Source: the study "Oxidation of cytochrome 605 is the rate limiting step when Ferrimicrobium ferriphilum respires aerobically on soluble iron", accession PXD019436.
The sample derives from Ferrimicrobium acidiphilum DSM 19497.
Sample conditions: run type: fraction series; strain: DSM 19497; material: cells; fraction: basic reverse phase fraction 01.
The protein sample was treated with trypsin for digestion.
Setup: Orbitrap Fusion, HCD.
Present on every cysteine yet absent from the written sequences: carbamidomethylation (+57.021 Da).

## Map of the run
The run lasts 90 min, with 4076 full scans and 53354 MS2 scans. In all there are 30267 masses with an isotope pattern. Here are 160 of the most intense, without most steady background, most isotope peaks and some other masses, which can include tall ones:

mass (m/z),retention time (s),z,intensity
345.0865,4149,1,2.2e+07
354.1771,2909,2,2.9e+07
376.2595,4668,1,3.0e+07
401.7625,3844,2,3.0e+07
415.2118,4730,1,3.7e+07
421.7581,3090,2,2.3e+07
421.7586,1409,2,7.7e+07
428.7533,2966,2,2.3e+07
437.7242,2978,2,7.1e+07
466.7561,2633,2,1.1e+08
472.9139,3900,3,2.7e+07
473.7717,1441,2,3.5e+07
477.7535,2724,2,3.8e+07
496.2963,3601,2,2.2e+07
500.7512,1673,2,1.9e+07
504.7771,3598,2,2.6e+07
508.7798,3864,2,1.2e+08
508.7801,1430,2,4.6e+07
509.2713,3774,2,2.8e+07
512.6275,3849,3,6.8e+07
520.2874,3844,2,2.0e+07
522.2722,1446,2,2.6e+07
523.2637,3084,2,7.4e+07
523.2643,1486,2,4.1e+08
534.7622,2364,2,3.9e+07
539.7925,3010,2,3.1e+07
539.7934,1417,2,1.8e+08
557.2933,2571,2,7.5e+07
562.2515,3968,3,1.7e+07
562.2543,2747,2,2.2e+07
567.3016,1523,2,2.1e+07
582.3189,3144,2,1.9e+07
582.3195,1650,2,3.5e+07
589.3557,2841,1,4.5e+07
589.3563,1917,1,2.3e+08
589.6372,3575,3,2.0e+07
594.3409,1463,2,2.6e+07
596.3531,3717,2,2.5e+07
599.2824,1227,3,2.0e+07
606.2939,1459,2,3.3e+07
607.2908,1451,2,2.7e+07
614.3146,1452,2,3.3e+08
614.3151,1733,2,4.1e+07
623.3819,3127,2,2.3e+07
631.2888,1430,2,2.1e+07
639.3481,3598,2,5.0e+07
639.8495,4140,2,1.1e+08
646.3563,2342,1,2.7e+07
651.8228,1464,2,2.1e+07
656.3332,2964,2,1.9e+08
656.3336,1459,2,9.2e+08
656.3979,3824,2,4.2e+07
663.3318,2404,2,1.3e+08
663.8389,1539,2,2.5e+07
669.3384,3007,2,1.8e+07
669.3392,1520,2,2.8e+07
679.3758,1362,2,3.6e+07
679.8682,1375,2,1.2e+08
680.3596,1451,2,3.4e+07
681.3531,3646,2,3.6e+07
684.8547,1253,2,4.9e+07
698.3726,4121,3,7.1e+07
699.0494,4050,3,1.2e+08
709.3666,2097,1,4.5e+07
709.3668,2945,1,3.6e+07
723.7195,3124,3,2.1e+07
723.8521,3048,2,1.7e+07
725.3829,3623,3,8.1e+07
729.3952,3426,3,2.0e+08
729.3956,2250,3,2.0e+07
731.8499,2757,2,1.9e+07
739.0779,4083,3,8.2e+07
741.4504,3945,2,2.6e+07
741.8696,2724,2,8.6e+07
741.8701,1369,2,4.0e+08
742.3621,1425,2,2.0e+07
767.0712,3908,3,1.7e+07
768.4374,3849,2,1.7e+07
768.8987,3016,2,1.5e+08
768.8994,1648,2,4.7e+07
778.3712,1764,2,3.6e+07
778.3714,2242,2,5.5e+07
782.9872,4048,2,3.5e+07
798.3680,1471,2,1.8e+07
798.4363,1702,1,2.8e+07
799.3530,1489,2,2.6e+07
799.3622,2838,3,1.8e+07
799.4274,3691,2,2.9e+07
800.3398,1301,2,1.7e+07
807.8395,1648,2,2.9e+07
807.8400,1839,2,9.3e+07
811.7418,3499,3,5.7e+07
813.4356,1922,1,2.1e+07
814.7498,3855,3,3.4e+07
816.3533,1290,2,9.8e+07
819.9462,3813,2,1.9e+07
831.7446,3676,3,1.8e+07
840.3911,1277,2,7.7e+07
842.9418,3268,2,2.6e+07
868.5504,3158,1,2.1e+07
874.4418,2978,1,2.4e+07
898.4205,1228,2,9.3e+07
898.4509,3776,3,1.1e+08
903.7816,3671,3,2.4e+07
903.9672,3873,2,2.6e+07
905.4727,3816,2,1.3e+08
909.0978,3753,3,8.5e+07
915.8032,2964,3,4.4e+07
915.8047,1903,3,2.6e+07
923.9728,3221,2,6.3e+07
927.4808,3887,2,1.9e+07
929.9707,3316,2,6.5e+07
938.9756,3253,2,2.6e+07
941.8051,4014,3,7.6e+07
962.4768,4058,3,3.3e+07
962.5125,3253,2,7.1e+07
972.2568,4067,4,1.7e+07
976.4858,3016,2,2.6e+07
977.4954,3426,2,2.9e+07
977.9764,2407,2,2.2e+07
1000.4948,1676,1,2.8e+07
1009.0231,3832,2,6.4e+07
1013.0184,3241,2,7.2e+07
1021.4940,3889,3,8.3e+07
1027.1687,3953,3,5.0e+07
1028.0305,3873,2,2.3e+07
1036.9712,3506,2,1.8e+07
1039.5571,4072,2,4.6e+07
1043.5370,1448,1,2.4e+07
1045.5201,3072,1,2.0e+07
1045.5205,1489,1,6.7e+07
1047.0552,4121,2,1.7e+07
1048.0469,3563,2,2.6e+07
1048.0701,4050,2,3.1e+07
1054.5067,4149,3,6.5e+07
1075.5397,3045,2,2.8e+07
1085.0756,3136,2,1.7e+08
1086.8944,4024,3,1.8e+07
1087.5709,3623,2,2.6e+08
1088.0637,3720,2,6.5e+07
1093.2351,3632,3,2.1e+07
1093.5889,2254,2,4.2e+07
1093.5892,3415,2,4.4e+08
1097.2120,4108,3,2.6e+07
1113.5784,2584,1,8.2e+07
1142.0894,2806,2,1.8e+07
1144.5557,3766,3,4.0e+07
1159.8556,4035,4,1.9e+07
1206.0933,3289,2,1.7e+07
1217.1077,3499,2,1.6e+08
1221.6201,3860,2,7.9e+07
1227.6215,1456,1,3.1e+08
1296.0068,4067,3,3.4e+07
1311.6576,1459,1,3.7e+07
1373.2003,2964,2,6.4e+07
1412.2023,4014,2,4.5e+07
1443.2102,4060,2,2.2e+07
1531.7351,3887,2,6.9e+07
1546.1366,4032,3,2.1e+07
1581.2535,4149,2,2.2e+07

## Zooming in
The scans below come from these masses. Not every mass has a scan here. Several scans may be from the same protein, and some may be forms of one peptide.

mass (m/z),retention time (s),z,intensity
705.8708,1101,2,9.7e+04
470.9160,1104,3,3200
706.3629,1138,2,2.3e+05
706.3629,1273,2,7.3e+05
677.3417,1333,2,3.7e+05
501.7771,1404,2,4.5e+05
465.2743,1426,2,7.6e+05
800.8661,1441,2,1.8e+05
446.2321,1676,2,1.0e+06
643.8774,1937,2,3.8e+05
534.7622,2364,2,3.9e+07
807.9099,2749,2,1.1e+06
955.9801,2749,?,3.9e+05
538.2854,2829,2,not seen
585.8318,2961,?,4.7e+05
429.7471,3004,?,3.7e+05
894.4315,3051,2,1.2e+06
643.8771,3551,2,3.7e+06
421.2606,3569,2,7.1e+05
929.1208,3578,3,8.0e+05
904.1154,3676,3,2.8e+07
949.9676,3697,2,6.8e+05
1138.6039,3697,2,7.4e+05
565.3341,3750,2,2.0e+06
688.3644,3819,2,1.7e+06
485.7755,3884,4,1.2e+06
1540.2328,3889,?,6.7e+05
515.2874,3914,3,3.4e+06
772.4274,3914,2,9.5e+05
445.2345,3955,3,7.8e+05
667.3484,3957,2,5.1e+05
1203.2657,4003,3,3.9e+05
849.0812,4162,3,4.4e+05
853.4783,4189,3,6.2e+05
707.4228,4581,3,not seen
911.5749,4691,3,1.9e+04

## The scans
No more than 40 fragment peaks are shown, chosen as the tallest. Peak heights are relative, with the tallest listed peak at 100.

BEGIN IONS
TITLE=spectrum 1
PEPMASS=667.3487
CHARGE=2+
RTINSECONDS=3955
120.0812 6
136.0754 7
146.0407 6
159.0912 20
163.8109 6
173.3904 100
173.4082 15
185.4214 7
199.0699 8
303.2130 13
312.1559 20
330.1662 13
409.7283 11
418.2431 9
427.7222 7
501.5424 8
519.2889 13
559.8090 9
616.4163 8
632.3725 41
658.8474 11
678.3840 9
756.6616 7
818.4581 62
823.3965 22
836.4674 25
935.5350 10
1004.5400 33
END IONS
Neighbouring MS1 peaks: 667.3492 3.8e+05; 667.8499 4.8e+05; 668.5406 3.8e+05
Interpreted peaks:
y2+ +RK 303.2130
y3+ +D 418.2431
y4+ +T 519.2889
y5+ +L 632.3725
y6+ +W 818.4581
y6++ 409.7283
y7+ +W 1004.5400
b3+ +ESL 330.1662
b2-H2O+ 199.0699
b3-H2O+ 312.1559
p-NH3++ 658.8474
imm W 159.0912
Best candidate: ESLWWLTDRK, 0.99

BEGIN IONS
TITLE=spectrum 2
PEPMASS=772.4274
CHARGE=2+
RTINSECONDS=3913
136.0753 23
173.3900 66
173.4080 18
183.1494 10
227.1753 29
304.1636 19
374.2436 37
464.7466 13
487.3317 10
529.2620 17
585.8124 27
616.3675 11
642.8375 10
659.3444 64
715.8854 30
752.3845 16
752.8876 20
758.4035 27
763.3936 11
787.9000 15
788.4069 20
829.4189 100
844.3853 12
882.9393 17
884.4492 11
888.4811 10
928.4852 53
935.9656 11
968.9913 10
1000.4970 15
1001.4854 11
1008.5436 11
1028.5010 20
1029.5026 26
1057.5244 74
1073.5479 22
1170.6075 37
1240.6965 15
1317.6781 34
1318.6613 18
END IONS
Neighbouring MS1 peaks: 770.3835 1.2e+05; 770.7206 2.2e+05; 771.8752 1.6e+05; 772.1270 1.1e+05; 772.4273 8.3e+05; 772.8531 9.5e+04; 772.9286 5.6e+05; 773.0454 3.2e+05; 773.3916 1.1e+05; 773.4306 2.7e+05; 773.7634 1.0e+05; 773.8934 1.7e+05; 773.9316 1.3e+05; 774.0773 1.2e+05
Interpreted peaks:
y2+ +Q[Deamidated]R 304.1636
y7+ 829.4189
y8+ +V 928.4852
y8++ 464.7466
y9+ +E 1057.5244
y9++ 529.2620
y10+ +I 1170.6075
y10++ 585.8124
y11+ +F 1317.6781
y11++ 659.3444
y12++ +L 715.8854
b2+ +IL 227.1753
b3+ +F 374.2436
b4+ +I 487.3317
b5+ +E 616.3675
b11+ 1240.6965
Best candidate: ILFIEVGPNKEQ[Deamidated]R, 0.95

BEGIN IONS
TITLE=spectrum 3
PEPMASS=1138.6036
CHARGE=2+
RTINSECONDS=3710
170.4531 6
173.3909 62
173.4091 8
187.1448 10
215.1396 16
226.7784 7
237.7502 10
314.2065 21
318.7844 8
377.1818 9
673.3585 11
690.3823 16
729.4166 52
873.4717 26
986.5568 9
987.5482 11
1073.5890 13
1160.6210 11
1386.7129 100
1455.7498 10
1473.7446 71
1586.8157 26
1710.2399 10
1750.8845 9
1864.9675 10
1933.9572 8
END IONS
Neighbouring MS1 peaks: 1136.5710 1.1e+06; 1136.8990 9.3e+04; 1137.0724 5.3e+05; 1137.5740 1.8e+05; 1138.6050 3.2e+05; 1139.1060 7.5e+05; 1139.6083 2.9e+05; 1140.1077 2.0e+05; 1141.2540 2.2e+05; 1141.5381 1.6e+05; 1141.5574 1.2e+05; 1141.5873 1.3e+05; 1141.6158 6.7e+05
Interpreted peaks:
y7+ 729.4166
y9+ +GS 873.4717
y10+ +L 986.5568
y11+ +S 1073.5890
y12+ +S 1160.6210
y14+ +PE 1386.7129
y15+ +S 1473.7446
y16+ +L 1586.8157
b2+ +TL 215.1396
b3+ +V 314.2065
b6+ +VNY 690.3823
b9+ +LSP 987.5482
y15-H2O+ 1455.7498
b6-NH3+ 673.3585
a2+ 187.1448
int VNY 377.1818
Best candidate: TLVVNYLSPESSLGSPGLDSLK, 0.99

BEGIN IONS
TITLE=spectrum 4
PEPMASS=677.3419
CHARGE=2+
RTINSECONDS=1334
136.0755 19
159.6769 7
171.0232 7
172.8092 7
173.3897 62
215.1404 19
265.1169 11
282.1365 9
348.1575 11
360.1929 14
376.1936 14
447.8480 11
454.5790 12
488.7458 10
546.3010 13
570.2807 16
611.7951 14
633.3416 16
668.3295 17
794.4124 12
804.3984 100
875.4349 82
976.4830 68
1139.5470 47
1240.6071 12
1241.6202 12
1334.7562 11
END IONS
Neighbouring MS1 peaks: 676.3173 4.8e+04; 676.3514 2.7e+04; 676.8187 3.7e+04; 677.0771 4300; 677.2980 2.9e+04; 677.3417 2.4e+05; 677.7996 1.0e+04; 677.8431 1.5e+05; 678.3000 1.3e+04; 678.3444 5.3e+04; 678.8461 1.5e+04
Interpreted peaks:
y4+ 376.1936
y6+ +GL 546.3010
y9+ +GNS 804.3984
y10+ +A 875.4349
y11+ +T 976.4830
y11++ 488.7458
y12+ +Y 1139.5470
y12++ 570.2807
y13+ +T 1240.6071
b2+ +IT 215.1404
y13-H2O++ 611.7951
b3-H2O+ 360.1929
int TY 265.1169
imm Y 136.0755
y13+ 13C 1241.6202
Best candidate: ITYTAGNSGLGSGR, 0.99

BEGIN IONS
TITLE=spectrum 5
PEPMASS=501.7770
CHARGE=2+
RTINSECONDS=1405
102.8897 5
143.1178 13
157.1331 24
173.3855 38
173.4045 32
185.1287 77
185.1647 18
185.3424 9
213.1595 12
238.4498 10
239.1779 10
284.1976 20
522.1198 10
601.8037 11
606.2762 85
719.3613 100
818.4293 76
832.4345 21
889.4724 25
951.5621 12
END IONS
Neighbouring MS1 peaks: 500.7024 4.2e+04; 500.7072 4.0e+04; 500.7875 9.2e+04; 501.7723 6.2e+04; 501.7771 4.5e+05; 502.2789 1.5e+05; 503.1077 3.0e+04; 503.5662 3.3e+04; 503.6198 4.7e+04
Interpreted peaks:
y6+ 606.2762
y7+ +I 719.3613
y8+ +V 818.4293
y9+ +A 889.4724
b2+ +LA 185.1287
b3+ +V 284.1976
a2+ 157.1331
int VI-CO 185.1647
int VI 213.1595
Best candidate: LAVIN[Deamidated]GATDK, 0.80 / another sequence or form, 0.20

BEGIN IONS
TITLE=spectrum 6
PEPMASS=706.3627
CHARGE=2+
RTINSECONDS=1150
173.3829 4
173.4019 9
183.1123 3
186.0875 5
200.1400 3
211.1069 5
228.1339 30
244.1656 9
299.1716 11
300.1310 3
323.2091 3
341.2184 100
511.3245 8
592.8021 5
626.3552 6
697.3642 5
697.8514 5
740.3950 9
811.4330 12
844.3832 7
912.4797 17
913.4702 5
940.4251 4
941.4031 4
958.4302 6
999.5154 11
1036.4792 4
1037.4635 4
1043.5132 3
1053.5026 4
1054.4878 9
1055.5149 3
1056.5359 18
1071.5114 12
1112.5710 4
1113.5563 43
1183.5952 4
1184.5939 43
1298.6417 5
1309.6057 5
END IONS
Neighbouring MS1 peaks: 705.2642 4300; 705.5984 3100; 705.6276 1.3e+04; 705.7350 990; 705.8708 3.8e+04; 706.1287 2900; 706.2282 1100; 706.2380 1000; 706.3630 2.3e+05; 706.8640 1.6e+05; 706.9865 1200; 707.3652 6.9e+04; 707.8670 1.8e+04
Interpreted peaks:
y2+ +PK 244.1656
y3+ +P 341.2184
y5+ +GI 511.3245
y6+ +N[Deamidated] 626.3552
y7+ +N 740.3950
y8+ +A 811.4330
y9+ +T 912.4797
y10+ +S 999.5154
y11+ +G 1056.5359
y12+ +G 1113.5563
y13+ +A 1184.5939
y13++ 592.8021
y14+ +N 1298.6417
b2+ +IN 228.1339
b3+ +A 299.1716
b11+ 958.4302
b12+ +I 1071.5114
y3-H2O+ 323.2091
b2-NH3+ 211.1069
b11-H2O+ 940.4251
b11-NH3+ 941.4031
b12-H2O+ 1053.5026
b12-NH3+ 1054.4878
a2+ 200.1400
a12+ 1043.5132
p-H2O++ 697.3642
p-NH3++ 697.8514
int NA 186.0875
int NAGG 300.1310
Best candidate: INAGGSTANN[Deamidated]GIPPK, 0.98

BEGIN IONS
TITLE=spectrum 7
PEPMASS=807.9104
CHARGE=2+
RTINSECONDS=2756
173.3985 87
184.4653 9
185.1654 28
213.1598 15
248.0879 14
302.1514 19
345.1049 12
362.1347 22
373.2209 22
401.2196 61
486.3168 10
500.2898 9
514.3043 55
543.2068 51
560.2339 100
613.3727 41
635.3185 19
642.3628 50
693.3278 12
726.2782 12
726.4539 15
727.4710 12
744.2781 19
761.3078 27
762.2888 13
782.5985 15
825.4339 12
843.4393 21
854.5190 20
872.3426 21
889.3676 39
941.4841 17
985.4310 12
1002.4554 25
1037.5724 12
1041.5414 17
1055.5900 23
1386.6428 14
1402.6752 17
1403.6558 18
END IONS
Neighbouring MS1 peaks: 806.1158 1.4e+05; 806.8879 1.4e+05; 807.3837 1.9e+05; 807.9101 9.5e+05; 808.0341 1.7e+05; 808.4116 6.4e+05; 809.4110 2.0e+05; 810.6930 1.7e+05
Interpreted peaks:
y2+ +ND 248.0879
y3+ +N 362.1347
y5+ +PT 560.2339
y8+ +GGS 761.3078
y9+ +Q 889.3676
y10+ +I 1002.4554
y14+ 1402.6752
b2+ +VI 213.1598
b5+ +PGF 514.3043
b6+ +V 613.3727
b7+ +I 726.4539
b8+ +Q 854.5190
b11+ +GGS 1055.5900
y3-NH3+ 345.1049
y5-NH3+ 543.2068
y8-NH3+ 744.2781
y9-NH3+ 872.3426
y10-NH3+ 985.4310
b11-H2O+ 1037.5724
a2+ 185.1654
int PGF 302.1514
int PGFV 401.2196
int PGFVIQ 642.3628
Best candidate: VIPGFVIQGGSPTNND, 0.99

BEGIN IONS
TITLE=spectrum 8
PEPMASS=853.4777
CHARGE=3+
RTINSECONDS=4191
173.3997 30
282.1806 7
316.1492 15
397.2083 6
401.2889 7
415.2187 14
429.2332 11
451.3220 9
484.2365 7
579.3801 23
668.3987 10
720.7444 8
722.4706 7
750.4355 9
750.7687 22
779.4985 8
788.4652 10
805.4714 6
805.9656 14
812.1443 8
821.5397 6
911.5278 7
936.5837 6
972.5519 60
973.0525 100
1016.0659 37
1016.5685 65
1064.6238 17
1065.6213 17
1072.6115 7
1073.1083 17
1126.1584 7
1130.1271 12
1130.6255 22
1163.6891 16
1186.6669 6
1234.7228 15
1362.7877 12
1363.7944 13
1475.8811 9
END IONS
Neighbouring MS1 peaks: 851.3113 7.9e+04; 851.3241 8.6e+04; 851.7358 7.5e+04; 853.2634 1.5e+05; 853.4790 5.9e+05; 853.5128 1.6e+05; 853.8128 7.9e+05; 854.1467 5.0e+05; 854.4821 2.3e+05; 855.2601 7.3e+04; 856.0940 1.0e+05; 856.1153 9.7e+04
Interpreted peaks:
y3+ +IIR 401.2889
y6+ +HAI 722.4706
y7+ +V 821.5397
y9+ +QD 1064.6238
y10+ +V 1163.6891
y11+ +A 1234.7228
y12+ +Q 1362.7877
y13+ +L 1475.8811
y17++ 972.5519
y18++ +S 1016.0659
y19++ +L 1072.6115
y20++ +D 1130.1271
y21++ +L 1186.6669
b4+ 415.2187
b3-H2O+ 282.1806
b4-H2O+ 397.2083
int SLD 316.1492
int SLDL 429.2332
y17++ 13C 973.0525
y18++ 13C 1016.5685
y9+ 13C 1065.6213
y20++ 13C 1130.6255
y12+ 13C 1363.7944
Best candidate: VSLDLSPEELLQAVQDVHAIIIR, 0.99

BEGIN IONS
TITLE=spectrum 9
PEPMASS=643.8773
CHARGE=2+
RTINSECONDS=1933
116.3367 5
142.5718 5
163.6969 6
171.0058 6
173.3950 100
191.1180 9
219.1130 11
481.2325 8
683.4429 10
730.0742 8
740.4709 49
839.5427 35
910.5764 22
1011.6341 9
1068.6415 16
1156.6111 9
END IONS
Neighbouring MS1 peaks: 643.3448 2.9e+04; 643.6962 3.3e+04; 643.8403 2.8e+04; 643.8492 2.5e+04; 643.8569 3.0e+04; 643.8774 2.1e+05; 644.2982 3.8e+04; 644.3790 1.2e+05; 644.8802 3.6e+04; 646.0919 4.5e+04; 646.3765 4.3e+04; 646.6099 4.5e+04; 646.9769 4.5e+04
Interpreted peaks:
y7+ 683.4429
y8+ +G 740.4709
y9+ +V 839.5427
y10+ +A 910.5764
y11+ +T 1011.6341
y12+ +G 1068.6415
b2+ +FA 219.1130
a2+ 191.1180
Best candidate: FAGTAVGPALLAAK, 0.90

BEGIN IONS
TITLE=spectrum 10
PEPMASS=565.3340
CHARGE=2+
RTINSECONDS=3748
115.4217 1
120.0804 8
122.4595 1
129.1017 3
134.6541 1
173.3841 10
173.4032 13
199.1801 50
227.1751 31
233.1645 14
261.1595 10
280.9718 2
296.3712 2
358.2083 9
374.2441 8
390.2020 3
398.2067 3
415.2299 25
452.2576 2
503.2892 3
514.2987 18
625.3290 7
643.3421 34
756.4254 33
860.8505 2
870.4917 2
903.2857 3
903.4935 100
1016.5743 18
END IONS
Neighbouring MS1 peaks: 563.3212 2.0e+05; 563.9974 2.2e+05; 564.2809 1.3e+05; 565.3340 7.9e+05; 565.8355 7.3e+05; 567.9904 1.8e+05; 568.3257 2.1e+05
Against scan 2, this peptide measures about 414.19 Da lighter. Recurring here: scan 2's b2+ and b3+. Moved by the same mass: scan 2's y7+ to 415.2299 (y4+ here), y8+ to 514.2987 (y5+ here), y9+ to 643.3421 (y6+ here), y10+ to 756.4254 (y7+ here), y11+ to 903.4935 (y8+ here).
Interpreted peaks:
y3+ +PNK 358.2083
y4+ +G 415.2299
y5+ +V 514.2987
y6+ +E 643.3421
y7+ +I 756.4254
y8+ +F 903.4935
y9+ +L 1016.5743
b2+ +IL 227.1751
b3+ +F 374.2441
y1-H2O+ 129.1017
y4-NH3+ 398.2067
y6-H2O+ 625.3290
a2+ 199.1801
int LF-CO 233.1645
int LF 261.1595
int FIE 390.2020
int LFIE 503.2892
imm F 120.0804
Best candidate: ILFIEVGPNK, 0.99

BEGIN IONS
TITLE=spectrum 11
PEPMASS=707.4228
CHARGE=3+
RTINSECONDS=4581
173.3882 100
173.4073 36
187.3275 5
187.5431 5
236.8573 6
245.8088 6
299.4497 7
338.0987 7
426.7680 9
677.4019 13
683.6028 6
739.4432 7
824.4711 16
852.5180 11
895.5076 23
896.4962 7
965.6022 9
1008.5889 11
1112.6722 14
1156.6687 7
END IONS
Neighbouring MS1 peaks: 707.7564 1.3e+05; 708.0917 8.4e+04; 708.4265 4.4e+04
Interpreted peaks:
y7+ 677.4019
y8+ +F 824.4711
y9+ +A 895.5076
y10+ +L 1008.5889
b7+ 739.4432
b8+ +L 852.5180
b8++ 426.7680
b9+ +L 965.6022
b10+ +F 1112.6722
Best candidate: LPKDTAILLFLAFAAAFAVK, 0.90

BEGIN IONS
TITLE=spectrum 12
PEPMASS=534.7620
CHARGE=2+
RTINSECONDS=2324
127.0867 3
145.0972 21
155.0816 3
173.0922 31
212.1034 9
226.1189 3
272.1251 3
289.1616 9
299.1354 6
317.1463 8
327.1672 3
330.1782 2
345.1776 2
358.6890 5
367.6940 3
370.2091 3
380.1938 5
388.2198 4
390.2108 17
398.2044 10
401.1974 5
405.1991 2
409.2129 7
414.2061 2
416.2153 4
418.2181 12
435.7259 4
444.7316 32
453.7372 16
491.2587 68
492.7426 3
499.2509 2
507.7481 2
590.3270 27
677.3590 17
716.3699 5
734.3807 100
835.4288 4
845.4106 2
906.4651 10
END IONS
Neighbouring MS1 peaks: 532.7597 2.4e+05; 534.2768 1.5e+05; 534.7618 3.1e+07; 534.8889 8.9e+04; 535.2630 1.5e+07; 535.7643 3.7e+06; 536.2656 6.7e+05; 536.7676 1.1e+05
Interpreted peaks: none made
Best candidate: no reliable match

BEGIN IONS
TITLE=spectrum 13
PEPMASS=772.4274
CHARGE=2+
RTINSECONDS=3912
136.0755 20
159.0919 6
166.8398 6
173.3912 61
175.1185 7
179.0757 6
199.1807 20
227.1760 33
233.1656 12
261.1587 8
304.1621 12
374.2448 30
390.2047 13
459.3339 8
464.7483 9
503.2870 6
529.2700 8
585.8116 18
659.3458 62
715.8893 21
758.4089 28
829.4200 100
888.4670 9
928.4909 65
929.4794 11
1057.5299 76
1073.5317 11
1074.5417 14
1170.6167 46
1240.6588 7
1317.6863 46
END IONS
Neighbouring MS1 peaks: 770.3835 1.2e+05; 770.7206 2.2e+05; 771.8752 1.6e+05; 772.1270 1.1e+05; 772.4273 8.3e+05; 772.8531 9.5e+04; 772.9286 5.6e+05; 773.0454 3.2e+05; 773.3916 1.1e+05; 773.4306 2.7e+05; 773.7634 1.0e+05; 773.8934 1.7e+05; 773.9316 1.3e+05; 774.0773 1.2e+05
The same precursor as scan 2 and at about the same time. Shared peaks include scan 2's y8++, y9+, y9++, y10+, y10++, y11+, y11++ and y12++.
Interpreted peaks:
y1+ +R 175.1185
y2+ +Q[Deamidated] 304.1621
y7+ 829.4200
y8+ +V 928.4909
y8++ 464.7483
y9+ +E 1057.5299
y9++ 529.2700
y10+ +I 1170.6167
y10++ 585.8116
y11+ +F 1317.6863
y11++ 659.3458
y12++ +L 715.8893
b2+ +IL 227.1760
b3+ +F 374.2448
a2+ 199.1807
int LF-CO 233.1656
int LF 261.1587
int FIE 390.2047
int LFIE 503.2870
Best candidate: ILFIEVGPNKEQ[Deamidated]R, 0.90 / ILFIEVGPN[Deamidated]KEQR, 0.05
The site of the modification is ambiguous.

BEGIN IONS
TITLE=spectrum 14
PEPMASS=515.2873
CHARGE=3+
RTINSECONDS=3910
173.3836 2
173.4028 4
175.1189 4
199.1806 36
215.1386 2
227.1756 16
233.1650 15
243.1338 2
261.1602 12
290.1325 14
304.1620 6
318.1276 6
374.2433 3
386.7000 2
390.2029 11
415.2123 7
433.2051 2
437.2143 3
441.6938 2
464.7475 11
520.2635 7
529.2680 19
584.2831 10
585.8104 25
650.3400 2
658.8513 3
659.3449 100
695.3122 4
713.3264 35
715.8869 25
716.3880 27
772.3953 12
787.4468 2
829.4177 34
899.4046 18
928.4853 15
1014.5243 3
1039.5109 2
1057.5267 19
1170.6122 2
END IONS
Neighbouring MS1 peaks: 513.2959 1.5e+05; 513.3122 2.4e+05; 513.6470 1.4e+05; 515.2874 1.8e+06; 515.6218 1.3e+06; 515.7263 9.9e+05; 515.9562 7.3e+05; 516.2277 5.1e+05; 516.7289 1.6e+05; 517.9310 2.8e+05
Same neutral mass as scan 2, at another charge and at about the same time. The peaks in common include scan 2's y8+, y8++, y9+, y9++, y10+, y10++, y11++ and y12++.
Interpreted peaks:
y1+ +R 175.1189
y2+ +Q[Deamidated] 304.1620
y3+ +E 433.2051
y6+ +PNK 772.3953
y6++ 386.7000
y7+ +G 829.4177
y7++ 415.2123
y8+ +V 928.4853
y8++ 464.7475
y9+ +E 1057.5267
y9++ 529.2680
y10+ +I 1170.6122
y10++ 585.8104
y11++ +F 659.3449
y12++ +L 715.8869
b2+ +IL 227.1756
b3+ +F 374.2433
y9-H2O+ 1039.5109
y9-H2O++ 520.2635
y11-H2O++ 650.3400
a2+ 199.1806
int IE-CO 215.1386
int LF-CO 233.1650
int IE 243.1338
int LF 261.1602
int FIE 390.2029
y12++ 13C 716.3880
Best candidate: ILFIEVGPNKEQ[Deamidated]R, 0.99

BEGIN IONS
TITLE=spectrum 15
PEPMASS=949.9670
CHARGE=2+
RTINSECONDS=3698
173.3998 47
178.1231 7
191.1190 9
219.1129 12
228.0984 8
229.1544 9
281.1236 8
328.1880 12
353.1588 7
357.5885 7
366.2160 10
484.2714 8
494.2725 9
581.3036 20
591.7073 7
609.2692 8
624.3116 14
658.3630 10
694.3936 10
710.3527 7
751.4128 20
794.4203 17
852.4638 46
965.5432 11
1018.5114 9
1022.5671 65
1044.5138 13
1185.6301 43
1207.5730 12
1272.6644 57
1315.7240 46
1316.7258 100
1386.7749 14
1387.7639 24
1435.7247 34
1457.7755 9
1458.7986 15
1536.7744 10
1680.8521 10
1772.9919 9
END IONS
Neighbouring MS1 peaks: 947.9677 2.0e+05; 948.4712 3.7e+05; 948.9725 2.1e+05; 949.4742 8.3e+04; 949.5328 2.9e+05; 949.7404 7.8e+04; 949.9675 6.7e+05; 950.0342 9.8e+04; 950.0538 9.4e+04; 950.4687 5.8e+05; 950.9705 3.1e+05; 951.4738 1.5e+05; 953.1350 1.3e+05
Interpreted peaks:
y2+ +PL 229.1544
y3+ +H 366.2160
y5+ +GA 494.2725
y6+ +S 581.3036
y7+ +L 694.3936
y8+ +G 751.4128
y9+ +T 852.4638
y10+ +I 965.5432
y11+ +G 1022.5671
y12+ +Y 1185.6301
y13+ +S 1272.6644
y14+ +Y 1435.7247
y15+ +T 1536.7744
y17+ +GS 1680.8521
b2+ +FA 219.1129
b6-H2O+ 609.2692
a2+ 191.1190
int SGAH 353.1588
Best candidate: FAGSTYSYGITGLSGAHPL, 0.99

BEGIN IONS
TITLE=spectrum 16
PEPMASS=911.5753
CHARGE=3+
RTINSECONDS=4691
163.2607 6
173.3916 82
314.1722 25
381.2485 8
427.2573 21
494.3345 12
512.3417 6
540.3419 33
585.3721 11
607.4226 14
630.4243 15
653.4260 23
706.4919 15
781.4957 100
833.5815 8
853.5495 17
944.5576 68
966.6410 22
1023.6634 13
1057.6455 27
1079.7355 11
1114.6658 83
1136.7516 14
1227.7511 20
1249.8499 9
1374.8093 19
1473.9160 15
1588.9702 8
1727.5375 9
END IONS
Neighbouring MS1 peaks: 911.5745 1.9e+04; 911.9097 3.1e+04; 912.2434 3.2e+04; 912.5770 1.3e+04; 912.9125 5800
Interpreted peaks:
y5+ 585.3721
y7+ +PV 781.4957
y8+ +Y 944.5576
y9+ +I 1057.6455
y10+ +G 1114.6658
y11+ +L 1227.7511
y12+ +F 1374.8093
b3+ +EAL 314.1722
b4+ +L 427.2573
b5+ +L 540.3419
b6+ +L 653.4260
int PLVA 381.2485
int PLVAI 494.3345
int PLVAII 607.4226
Best candidate: EALLLLPLVAIIVFLGIYPVPLLSR, 0.90

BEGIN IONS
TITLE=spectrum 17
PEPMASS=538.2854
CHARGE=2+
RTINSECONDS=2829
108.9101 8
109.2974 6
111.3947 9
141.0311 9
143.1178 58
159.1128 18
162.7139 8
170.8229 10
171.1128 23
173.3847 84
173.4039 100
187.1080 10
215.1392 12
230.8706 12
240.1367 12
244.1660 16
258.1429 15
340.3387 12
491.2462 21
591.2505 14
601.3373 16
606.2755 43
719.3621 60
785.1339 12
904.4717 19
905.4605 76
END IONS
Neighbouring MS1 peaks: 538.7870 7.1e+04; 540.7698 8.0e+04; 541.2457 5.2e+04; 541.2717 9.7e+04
Interpreted peaks:
y5+ 491.2462
y6+ +N[Deamidated] 606.2755
y7+ +I 719.3621
y9+ +SV 905.4605
b2+ +AV 171.1128
b3+ +S 258.1429
b3-H2O+ 240.1367
a2+ 143.1178
int VS-CO 159.1128
int VS 187.1080
Best candidate: AVSVIN[Deamidated]GATDK, 0.99

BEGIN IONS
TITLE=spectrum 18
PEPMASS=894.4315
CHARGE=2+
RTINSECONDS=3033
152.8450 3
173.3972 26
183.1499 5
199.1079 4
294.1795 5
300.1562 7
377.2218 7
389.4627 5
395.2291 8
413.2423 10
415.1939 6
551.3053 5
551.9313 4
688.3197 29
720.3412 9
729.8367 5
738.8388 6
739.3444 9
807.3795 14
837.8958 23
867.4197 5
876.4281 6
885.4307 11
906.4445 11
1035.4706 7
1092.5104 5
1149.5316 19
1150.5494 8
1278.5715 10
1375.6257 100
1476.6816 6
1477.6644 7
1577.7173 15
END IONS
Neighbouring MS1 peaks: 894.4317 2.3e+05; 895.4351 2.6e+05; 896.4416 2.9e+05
Interpreted peaks:
y7+ 720.3412
y8+ +S 807.3795
y9+ +V 906.4445
y10+ +E 1035.4706
y11+ +G 1092.5104
y12+ +G 1149.5316
y13+ +E 1278.5715
y14+ +P 1375.6257
y14++ 688.3197
y15+ +T 1476.6816
y15++ 738.8388
y16+ +T 1577.7173
y17++ +P 837.8958
b4+ 413.2423
y15-H2O++ 729.8367
b3-H2O+ 294.1795
b4-H2O+ 395.2291
a2+ 183.1499
p-H2O++ 885.4307
int PT 199.1079
int PTT 300.1562
y15++ 13C 739.3444
Best candidate: LPTTPEGGEVSGSGSAWR, 0.99

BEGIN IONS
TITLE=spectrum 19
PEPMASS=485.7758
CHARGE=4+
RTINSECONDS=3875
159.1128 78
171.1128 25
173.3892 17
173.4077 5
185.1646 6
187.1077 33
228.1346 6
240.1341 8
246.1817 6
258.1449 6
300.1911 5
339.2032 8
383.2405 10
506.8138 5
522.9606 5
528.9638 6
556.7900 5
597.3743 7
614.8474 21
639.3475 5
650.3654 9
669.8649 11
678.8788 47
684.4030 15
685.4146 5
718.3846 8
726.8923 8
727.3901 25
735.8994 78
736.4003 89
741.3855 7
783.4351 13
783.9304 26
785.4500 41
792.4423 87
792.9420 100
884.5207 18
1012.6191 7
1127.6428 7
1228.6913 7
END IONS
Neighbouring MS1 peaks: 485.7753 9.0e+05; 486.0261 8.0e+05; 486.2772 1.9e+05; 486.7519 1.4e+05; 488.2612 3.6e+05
Interpreted peaks:
y2+ +VK 246.1817
y3+ +H 383.2405
y5+ +TL 597.3743
y6+ +S 684.4030
y7+ +T 785.4500
y8+ +V 884.5207
y9+ +K 1012.6191
y9++ 506.8138
y10+ +D 1127.6428
y11+ +T 1228.6913
y11++ 614.8474
y12++ +A 650.3654
y13++ +G 678.8788
y14++ +N 735.8994
y15++ +I 792.4423
b2+ +AV 171.1128
b3+ +S 258.1449
y14-H2O++ 726.8923
y14-NH3++ 727.3901
y15-H2O++ 783.4351
y15-NH3++ 783.9304
b3-H2O+ 240.1341
b4-H2O+ 339.2032
int VS-CO 159.1128
int VS 187.1077
int IN 228.1346
int SVI 300.1911
y14++ 13C 736.4003
y15++ 13C 792.9420
Best candidate: AVSVINGATDKVTSTLHVK, 0.99

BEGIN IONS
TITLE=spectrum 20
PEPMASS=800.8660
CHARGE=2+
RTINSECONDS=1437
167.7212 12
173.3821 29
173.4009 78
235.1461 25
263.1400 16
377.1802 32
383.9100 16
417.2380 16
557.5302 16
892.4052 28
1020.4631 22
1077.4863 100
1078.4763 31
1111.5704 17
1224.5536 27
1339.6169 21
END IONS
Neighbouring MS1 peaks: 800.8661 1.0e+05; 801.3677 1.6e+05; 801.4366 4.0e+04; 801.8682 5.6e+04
Interpreted peaks:
y9+ 892.4052
y11+ +GA 1020.4631
y12+ +G 1077.4863
y13+ +F 1224.5536
b2+ +VY 263.1400
b3+ +N 377.1802
a2+ 235.1461
Best candidate: VYNFGGAANEGDTASK, 0.90

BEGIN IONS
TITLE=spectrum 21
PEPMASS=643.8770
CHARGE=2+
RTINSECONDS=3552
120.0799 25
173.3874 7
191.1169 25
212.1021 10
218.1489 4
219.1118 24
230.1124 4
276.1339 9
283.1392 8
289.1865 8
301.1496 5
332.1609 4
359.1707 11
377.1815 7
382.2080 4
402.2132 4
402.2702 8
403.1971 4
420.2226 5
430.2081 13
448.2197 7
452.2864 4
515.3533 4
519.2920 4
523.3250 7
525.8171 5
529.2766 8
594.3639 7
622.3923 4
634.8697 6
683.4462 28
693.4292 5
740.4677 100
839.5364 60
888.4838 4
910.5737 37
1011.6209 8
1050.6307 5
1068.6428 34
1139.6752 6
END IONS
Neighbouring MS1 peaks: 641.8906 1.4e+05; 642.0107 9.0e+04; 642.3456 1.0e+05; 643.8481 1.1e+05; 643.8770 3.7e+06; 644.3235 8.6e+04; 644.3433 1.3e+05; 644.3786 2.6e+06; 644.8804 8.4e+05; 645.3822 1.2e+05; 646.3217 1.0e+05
The same precursor as scan 9, but 27 min later. Shared peaks include scan 9's b2+, y7+, y8+, y9+, y10+, y11+ and y12+.
Interpreted peaks:
y2+ +AK 218.1489
y3+ +A 289.1865
y4+ +L 402.2702
y5+ +L 515.3533
y7+ +PA 683.4462
y8+ +G 740.4677
y9+ +V 839.5364
y10+ +A 910.5737
y11+ +T 1011.6209
y12+ +G 1068.6428
y13+ +A 1139.6752
b2+ +FA 219.1118
b3+ +G 276.1339
b4+ +T 377.1815
b5+ +A 448.2197
y12-H2O+ 1050.6307
y12-H2O++ 525.8171
b4-H2O+ 359.1707
b5-H2O+ 430.2081
b6-H2O+ 529.2766
a2+ 191.1169
a5+ 420.2226
p-H2O++ 634.8697
int AGT-H2O 212.1021
int AGT 230.1124
int AGTA 301.1496
imm F 120.0799
Best candidate: FAGTAVGPALLAAK, 0.99

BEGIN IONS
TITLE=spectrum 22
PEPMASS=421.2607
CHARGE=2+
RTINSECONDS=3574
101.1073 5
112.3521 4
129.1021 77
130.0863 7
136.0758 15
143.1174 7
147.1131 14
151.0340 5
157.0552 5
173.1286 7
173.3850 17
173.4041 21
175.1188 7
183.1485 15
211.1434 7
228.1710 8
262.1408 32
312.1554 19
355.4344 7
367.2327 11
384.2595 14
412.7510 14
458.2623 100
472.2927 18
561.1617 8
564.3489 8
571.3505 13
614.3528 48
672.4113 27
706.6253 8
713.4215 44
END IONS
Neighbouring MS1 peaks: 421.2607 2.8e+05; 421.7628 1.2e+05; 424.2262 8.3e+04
Interpreted peaks:
y1+ +K 147.1131
y2+ +D 262.1408
y4+ +PV 458.2623
y6+ +GV 614.3528
y7+ +V 713.4215
b2+ +KV 228.1710
b4+ +GV 384.2595
y1-H2O+ 129.1021
y1-NH3+ 130.0863
b2-NH3+ 211.1434
b4-NH3+ 367.2327
a1+ 101.1073
p-NH3++ 412.7510
int PVD 312.1554
Best candidate: KVGVPVDK, 0.99

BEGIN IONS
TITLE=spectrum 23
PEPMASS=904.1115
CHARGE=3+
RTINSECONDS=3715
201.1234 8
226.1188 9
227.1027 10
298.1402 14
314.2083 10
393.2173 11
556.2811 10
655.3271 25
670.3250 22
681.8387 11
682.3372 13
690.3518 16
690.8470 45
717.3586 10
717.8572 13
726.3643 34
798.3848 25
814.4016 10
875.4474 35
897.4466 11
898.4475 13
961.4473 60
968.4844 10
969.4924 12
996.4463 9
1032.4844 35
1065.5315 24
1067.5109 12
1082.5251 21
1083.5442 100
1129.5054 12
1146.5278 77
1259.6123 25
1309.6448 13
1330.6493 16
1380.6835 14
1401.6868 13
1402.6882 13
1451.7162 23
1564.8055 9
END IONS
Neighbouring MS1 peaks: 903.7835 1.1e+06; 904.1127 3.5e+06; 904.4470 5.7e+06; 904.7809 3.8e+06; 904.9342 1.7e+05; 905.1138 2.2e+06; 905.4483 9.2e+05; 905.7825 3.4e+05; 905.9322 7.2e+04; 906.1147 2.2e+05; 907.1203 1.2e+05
Interpreted peaks: none made
Best candidate: unassigned

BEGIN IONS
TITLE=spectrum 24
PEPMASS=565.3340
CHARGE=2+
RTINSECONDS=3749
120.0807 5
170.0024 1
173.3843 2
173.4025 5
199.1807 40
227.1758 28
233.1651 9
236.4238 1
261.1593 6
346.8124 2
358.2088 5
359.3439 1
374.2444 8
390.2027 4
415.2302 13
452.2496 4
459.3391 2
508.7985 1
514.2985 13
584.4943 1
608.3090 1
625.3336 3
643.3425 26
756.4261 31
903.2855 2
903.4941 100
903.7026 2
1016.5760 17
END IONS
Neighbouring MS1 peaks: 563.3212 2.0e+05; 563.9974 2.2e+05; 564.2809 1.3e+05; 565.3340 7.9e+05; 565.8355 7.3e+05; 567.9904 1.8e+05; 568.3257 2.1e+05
Same precursor as scan 10 and at about the same time. Recurring here: that scan's b3+, y3+, y4+, y5+, y6+, y7+, y8+ and y9+.
Interpreted peaks:
y2+ +NK 261.1593
y3+ +P 358.2088
y4+ +G 415.2302
y5+ +V 514.2985
y6+ +E 643.3425
y7+ +I 756.4261
y8+ +F 903.4941
y8++ 452.2496
y9+ +L 1016.5760
y9++ 508.7985
b2+ +IL 227.1758
b3+ +F 374.2444
y6-H2O+ 625.3336
a2+ 199.1807
int FIE 390.2027
imm F 120.0807
Best candidate: ILFIEVGPNK, 0.99

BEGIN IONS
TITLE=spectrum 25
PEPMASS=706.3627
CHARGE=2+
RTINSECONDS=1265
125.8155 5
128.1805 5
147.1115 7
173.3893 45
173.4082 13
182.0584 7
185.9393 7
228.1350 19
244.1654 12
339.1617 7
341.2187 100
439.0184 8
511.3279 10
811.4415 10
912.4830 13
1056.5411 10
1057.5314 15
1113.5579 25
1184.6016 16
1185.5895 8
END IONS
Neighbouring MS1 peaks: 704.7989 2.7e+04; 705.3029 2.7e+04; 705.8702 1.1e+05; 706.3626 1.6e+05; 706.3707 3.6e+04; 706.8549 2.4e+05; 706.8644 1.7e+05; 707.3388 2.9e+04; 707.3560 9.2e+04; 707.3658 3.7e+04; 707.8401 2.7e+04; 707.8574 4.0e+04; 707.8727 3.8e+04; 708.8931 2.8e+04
Same precursor as scan 6, but 2 min later. Recurring here: scan 6's y2+, y3+, y5+, y8+, y9+, y11+, y12+ and y13+.
Interpreted peaks:
y1+ +K 147.1115
y2+ +P 244.1654
y3+ +P 341.2187
y5+ +GI 511.3279
y8+ +ANN[Deamidated] 811.4415
y9+ +T 912.4830
y11+ +GS 1056.5411
y12+ +G 1113.5579
y13+ +A 1184.6016
b2+ +IN 228.1350
b4-NH3+ 339.1617
Best candidate: INAGGSTANN[Deamidated]GIPPK, 0.90 / INAGGSTAN[Deamidated]NGIPPK, 0.10
The site of the modification is ambiguous.

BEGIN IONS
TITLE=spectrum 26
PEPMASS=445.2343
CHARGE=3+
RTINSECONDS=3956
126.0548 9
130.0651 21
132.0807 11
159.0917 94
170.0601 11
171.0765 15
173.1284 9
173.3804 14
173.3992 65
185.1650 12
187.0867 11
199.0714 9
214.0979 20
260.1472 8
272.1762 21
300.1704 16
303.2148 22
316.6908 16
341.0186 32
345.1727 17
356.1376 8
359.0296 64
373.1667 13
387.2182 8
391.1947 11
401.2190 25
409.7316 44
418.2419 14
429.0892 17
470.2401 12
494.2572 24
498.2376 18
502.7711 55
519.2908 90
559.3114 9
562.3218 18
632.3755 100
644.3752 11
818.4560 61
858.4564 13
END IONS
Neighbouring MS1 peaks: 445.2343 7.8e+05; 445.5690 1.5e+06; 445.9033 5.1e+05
Same neutral mass as scan 1, at another charge and at about the same time. Recurring here: that scan's y2+, y3+, y4+, y5+, y6+ and y6++.
Interpreted peaks:
y2+ +RK 303.2148
y3+ +D 418.2419
y4+ +T 519.2908
y4++ 260.1472
y5+ +L 632.3755
y5++ 316.6908
y6+ +W 818.4560
y6++ 409.7316
y7++ +W 502.7711
y8++ +L 559.3114
y3-NH3+ 401.2190
y7-NH3++ 494.2572
b2-H2O+ 199.0714
b4-H2O+ 498.2376
int LW-CO 272.1762
int LW 300.1704
int WW-CO 345.1727
int WW 373.1667
imm W 159.0917
Best candidate: ESLWWLTDRK, 0.99

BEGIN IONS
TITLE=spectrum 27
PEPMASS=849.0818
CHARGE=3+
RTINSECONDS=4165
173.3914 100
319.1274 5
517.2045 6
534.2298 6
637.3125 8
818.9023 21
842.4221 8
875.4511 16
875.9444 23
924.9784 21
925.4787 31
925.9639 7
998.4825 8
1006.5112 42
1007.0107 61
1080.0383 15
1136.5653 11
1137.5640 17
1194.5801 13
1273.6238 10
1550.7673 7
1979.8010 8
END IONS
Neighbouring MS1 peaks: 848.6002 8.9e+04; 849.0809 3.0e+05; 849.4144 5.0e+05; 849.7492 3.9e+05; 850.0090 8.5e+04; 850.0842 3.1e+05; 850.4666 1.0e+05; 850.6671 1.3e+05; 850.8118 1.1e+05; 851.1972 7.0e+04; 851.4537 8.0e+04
Interpreted peaks:
y7+ 842.4221
y9+ +FF 1136.5653
y10+ +H 1273.6238
y10++ 637.3125
y13++ +SLY 818.9023
y14++ +L 875.4511
y15++ +V 924.9784
y16++ +Y 1006.5112
y17++ +F 1080.0383
b5+ 534.2298
b5-NH3+ 517.2045
y15++ 13C 925.4787
y16++ 13C 1007.0107
Best candidate: SANNFYVLSLYHFFNGTTFFR, 0.90

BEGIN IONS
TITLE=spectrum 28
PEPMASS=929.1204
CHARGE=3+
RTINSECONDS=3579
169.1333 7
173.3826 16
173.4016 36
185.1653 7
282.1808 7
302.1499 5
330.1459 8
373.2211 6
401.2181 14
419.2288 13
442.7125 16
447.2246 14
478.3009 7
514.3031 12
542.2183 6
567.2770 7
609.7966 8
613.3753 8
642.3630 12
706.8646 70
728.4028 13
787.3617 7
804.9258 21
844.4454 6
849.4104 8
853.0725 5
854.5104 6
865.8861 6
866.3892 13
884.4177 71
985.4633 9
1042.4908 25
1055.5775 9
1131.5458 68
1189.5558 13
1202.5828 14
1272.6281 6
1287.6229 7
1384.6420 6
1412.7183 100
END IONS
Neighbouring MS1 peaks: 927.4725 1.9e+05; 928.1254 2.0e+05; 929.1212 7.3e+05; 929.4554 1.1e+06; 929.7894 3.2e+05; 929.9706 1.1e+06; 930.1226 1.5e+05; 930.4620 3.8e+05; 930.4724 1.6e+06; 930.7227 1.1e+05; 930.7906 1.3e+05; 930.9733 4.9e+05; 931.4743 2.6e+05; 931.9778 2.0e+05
Relative to scan 7, this peptide measures about 1170.53 Da heavier. Shared peaks include that scan's b5+, b6+, b8+ and b11+.
Interpreted peaks:
y5+ 567.2770
y7+ +GY 787.3617
y8+ +P 884.4177
y8++ 442.7125
y9+ +T 985.4633
y10+ +G 1042.4908
y11+ +F 1189.5558
y16++ 865.8861
b5+ 514.3031
b6+ +V 613.3753
b8+ +IQ 854.5104
b11+ +GGS 1055.5775
a2+ 185.1653
int PGF 302.1499
int PGFV 401.2181
int PTNND 542.2183
int PGFVIQ 642.3630
Best candidate: VIPGFVIQGGSPTNNDFGTPGYSFADK, 0.90

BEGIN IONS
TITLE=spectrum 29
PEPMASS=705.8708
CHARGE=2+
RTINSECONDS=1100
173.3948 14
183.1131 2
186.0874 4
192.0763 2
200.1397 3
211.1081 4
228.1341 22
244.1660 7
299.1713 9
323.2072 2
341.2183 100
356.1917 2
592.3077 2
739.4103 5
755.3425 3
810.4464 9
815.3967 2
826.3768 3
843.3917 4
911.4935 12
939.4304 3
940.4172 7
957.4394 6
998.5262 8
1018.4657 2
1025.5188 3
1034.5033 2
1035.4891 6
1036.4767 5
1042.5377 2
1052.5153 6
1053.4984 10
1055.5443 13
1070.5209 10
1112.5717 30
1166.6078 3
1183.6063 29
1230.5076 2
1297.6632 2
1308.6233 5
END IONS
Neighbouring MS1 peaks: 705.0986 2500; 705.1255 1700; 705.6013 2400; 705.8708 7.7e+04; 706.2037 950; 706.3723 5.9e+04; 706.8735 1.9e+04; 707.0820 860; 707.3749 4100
Relative to scan 6, the neutral mass is about 0.98 Da lighter. Recurring here: scan 6's b2+, b3+, y2+ and y3+. Shifted by that mass: that scan's b11+ to 957.4394, b12+ to 1070.5209, y7+ to 739.4103, y8+ to 810.4464, y9+ to 911.4935.
Interpreted peaks:
y2+ +PK 244.1660
y3+ +P 341.2183
y7+ 739.4103
y8+ +A 810.4464
y9+ +T 911.4935
y10+ +S 998.5262
y11+ +G 1055.5443
y12+ +G 1112.5717
y13+ +A 1183.6063
y13++ 592.3077
b2+ +IN 228.1341
b3+ +A 299.1713
b4+ +G 356.1917
b11+ 957.4394
b12+ +I 1070.5209
y3-H2O+ 323.2072
b2-NH3+ 211.1081
b11-H2O+ 939.4304
b11-NH3+ 940.4172
b12-H2O+ 1052.5153
b12-NH3+ 1053.4984
a2+ 200.1397
int NA 186.0874
Best candidate: INAGGSTANNGIPPK, 0.99

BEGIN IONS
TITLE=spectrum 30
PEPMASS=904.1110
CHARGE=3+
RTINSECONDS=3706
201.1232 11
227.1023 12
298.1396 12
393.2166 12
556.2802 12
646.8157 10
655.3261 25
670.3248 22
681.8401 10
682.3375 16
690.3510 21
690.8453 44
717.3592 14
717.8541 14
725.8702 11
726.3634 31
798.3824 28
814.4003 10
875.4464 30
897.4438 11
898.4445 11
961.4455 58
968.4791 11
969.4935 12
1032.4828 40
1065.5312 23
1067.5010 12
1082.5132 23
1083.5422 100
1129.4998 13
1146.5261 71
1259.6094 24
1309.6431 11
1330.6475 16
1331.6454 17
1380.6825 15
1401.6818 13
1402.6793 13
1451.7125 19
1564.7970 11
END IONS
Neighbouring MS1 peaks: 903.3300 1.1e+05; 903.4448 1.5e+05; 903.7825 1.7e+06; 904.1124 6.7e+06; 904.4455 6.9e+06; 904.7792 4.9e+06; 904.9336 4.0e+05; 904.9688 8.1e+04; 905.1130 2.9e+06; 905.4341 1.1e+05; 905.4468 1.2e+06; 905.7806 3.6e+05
Interpreted peaks: none made
Best candidate: not identified

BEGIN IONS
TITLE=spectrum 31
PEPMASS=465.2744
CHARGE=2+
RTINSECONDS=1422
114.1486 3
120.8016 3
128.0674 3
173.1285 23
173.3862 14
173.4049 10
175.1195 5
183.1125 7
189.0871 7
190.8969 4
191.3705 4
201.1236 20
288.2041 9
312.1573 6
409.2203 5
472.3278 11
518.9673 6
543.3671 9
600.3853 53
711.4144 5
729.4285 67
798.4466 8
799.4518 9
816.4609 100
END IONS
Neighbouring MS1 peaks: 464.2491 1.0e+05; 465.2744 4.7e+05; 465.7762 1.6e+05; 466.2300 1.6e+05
Interpreted peaks:
y1+ +R 175.1195
y2+ +I 288.2041
y4+ +AL 472.3278
y5+ +A 543.3671
y6+ +G 600.3853
y7+ +E 729.4285
y8+ +S 816.4609
b2+ +IS 201.1236
y7-H2O+ 711.4144
y8-H2O+ 798.4466
b2-H2O+ 183.1125
b3-H2O+ 312.1573
a2+ 173.1285
Best candidate: ISEGAALIR, 0.99

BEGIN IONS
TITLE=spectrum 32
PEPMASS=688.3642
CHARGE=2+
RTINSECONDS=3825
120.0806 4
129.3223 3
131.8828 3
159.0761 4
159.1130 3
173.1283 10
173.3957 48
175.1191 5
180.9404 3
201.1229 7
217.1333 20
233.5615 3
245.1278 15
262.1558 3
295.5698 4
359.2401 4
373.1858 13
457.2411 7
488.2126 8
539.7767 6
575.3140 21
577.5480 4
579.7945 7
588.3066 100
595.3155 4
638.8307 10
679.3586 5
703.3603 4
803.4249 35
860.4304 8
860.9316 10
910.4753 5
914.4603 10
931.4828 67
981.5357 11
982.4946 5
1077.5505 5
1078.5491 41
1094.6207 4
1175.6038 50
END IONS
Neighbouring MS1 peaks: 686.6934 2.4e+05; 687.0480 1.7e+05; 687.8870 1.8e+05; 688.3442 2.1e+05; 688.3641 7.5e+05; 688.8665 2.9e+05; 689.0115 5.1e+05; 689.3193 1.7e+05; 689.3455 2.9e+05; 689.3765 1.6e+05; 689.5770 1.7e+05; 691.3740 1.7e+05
Interpreted peaks:
y1+ +R 175.1191
y3+ +AL 359.2401
y5+ +SE 575.3140
y7+ +DL 803.4249
y8+ +Q 931.4828
y9+ +F 1078.5491
y9++ 539.7767
y10+ +P 1175.6038
y10++ 588.3066
y11++ +T 638.8307
b2+ +VT 201.1229
y8-NH3+ 914.4603
y8-H2O++ 457.2411
y10-NH3++ 579.7945
a2+ 173.1283
p-H2O++ 679.3586
int PF-CO 217.1333
int PF 245.1278
int PFQ 373.1858
int PFQD 488.2126
imm F 120.0806
Best candidate: VTPFQDLSEALR, 0.99

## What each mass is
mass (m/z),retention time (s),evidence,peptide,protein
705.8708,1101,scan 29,INAGGSTANNGIPPK,cypB
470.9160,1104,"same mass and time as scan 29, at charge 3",INAGGSTANNGIPPK,cypB
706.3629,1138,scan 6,INAGGSTANN[Deamidated]GIPPK,cypB
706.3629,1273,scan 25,INAGGSTANN[Deamidated]GIPPK (site uncertain),cypB
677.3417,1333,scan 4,ITYTAGNSGLGSGR,ilvE1
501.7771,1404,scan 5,LAVIN[Deamidated]GATDK (uncertain),"YncE family protein (A0A0D8FUT1), if the peptide is right"
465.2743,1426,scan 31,ISEGAALIR,pdxS
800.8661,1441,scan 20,VYNFGGAANEGDTASK,SCP domain-containing protein (A0A0D8FR53)
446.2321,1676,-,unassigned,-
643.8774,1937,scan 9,FAGTAVGPALLAAK,tqsA
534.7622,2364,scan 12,unassigned,-
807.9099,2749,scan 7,VIPGFVIQGGSPTNND,cypB
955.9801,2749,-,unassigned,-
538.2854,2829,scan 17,AVSVIN[Deamidated]GATDK,YncE family protein (A0A0D8FUT1)
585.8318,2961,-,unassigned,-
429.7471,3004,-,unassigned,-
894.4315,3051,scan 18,LPTTPEGGEVSGSGSAWR,oppC2
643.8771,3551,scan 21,FAGTAVGPALLAAK,tqsA
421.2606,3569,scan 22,KVGVPVDK,ATP-binding protein (A0A0D8FTV0)
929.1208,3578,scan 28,VIPGFVIQGGSPTNNDFGTPGYSFADK,cypB
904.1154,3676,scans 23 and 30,unassigned,-
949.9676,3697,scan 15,FAGSTYSYGITGLSGAHPL,SCP domain-containing protein (A0A0D8FR53)
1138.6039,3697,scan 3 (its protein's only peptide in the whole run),TLVVNYLSPESSLGSPGLDSLK,Bifunctional aldehyde dehydrogenase/enoyl-CoA hydratase (A0A0D8FY84) (rests on one peptide)
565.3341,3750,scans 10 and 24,ILFIEVGPNK,ATP-binding protein (A0A0D8FTV0)
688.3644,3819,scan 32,VTPFQDLSEALR,Ureidoglycolate lyase (A0A0D8FY25)
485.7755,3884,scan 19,AVSVINGATDKVTSTLHVK,YncE family protein (A0A0D8FUT1)
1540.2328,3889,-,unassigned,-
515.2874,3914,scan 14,ILFIEVGPNKEQ[Deamidated]R,ATP-binding protein (A0A0D8FTV0)
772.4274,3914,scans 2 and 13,ILFIEVGPNKEQ[Deamidated]R,ATP-binding protein (A0A0D8FTV0)
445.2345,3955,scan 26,ESLWWLTDRK,ATP-binding protein (A0A0D8FTV0)
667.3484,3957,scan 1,ESLWWLTDRK,ATP-binding protein (A0A0D8FTV0)
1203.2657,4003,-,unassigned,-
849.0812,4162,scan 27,SANNFYVLSLYHFFNGTTFFR,cypB
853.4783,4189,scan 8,VSLDLSPEELLQAVQDVHAIIIR,serA
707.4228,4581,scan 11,LPKDTAILLFLAFAAAFAVK,nuoM
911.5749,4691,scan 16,EALLLLPLVAIIVFLGIYPVPLLSR,nuoM

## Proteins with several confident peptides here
- Scans 1, 2, 10, 13, 14, 22, 24 and 26: 4 peptides of ATP-binding protein (FEAC_18530, A0A0D8FTV0). These scans cover residues 39-48 and 51-71 of its 77 residues.
- Scans 6, 7, 25, 27, 28 and 29: 4 peptides of Peptidyl-prolyl cis-trans isomerase (cypB, A0A0D8FTG1). These scans cover residues 130-177 and 236-250 of its 264 residues.
- Scans 11 and 16: 2 peptides of NADH-quinone oxidoreductase subunit M (nuoM, A0A0D8FWL1). These scans cover residues 205-224 and 451-475 of its 511 residues.
- Scans 15 and 20: 2 peptides of SCP domain-containing protein (FEAC_26540, A0A0D8FR53). These scans cover residues 135-153 and 280-295 of its 618 residues.
- Scans 17 and 19: 2 peptides of YncE family protein (FEAC_11740, A0A0D8FUT1). These scans cover residues 289-307 of its 392 residues. Scan 5 may belong here too.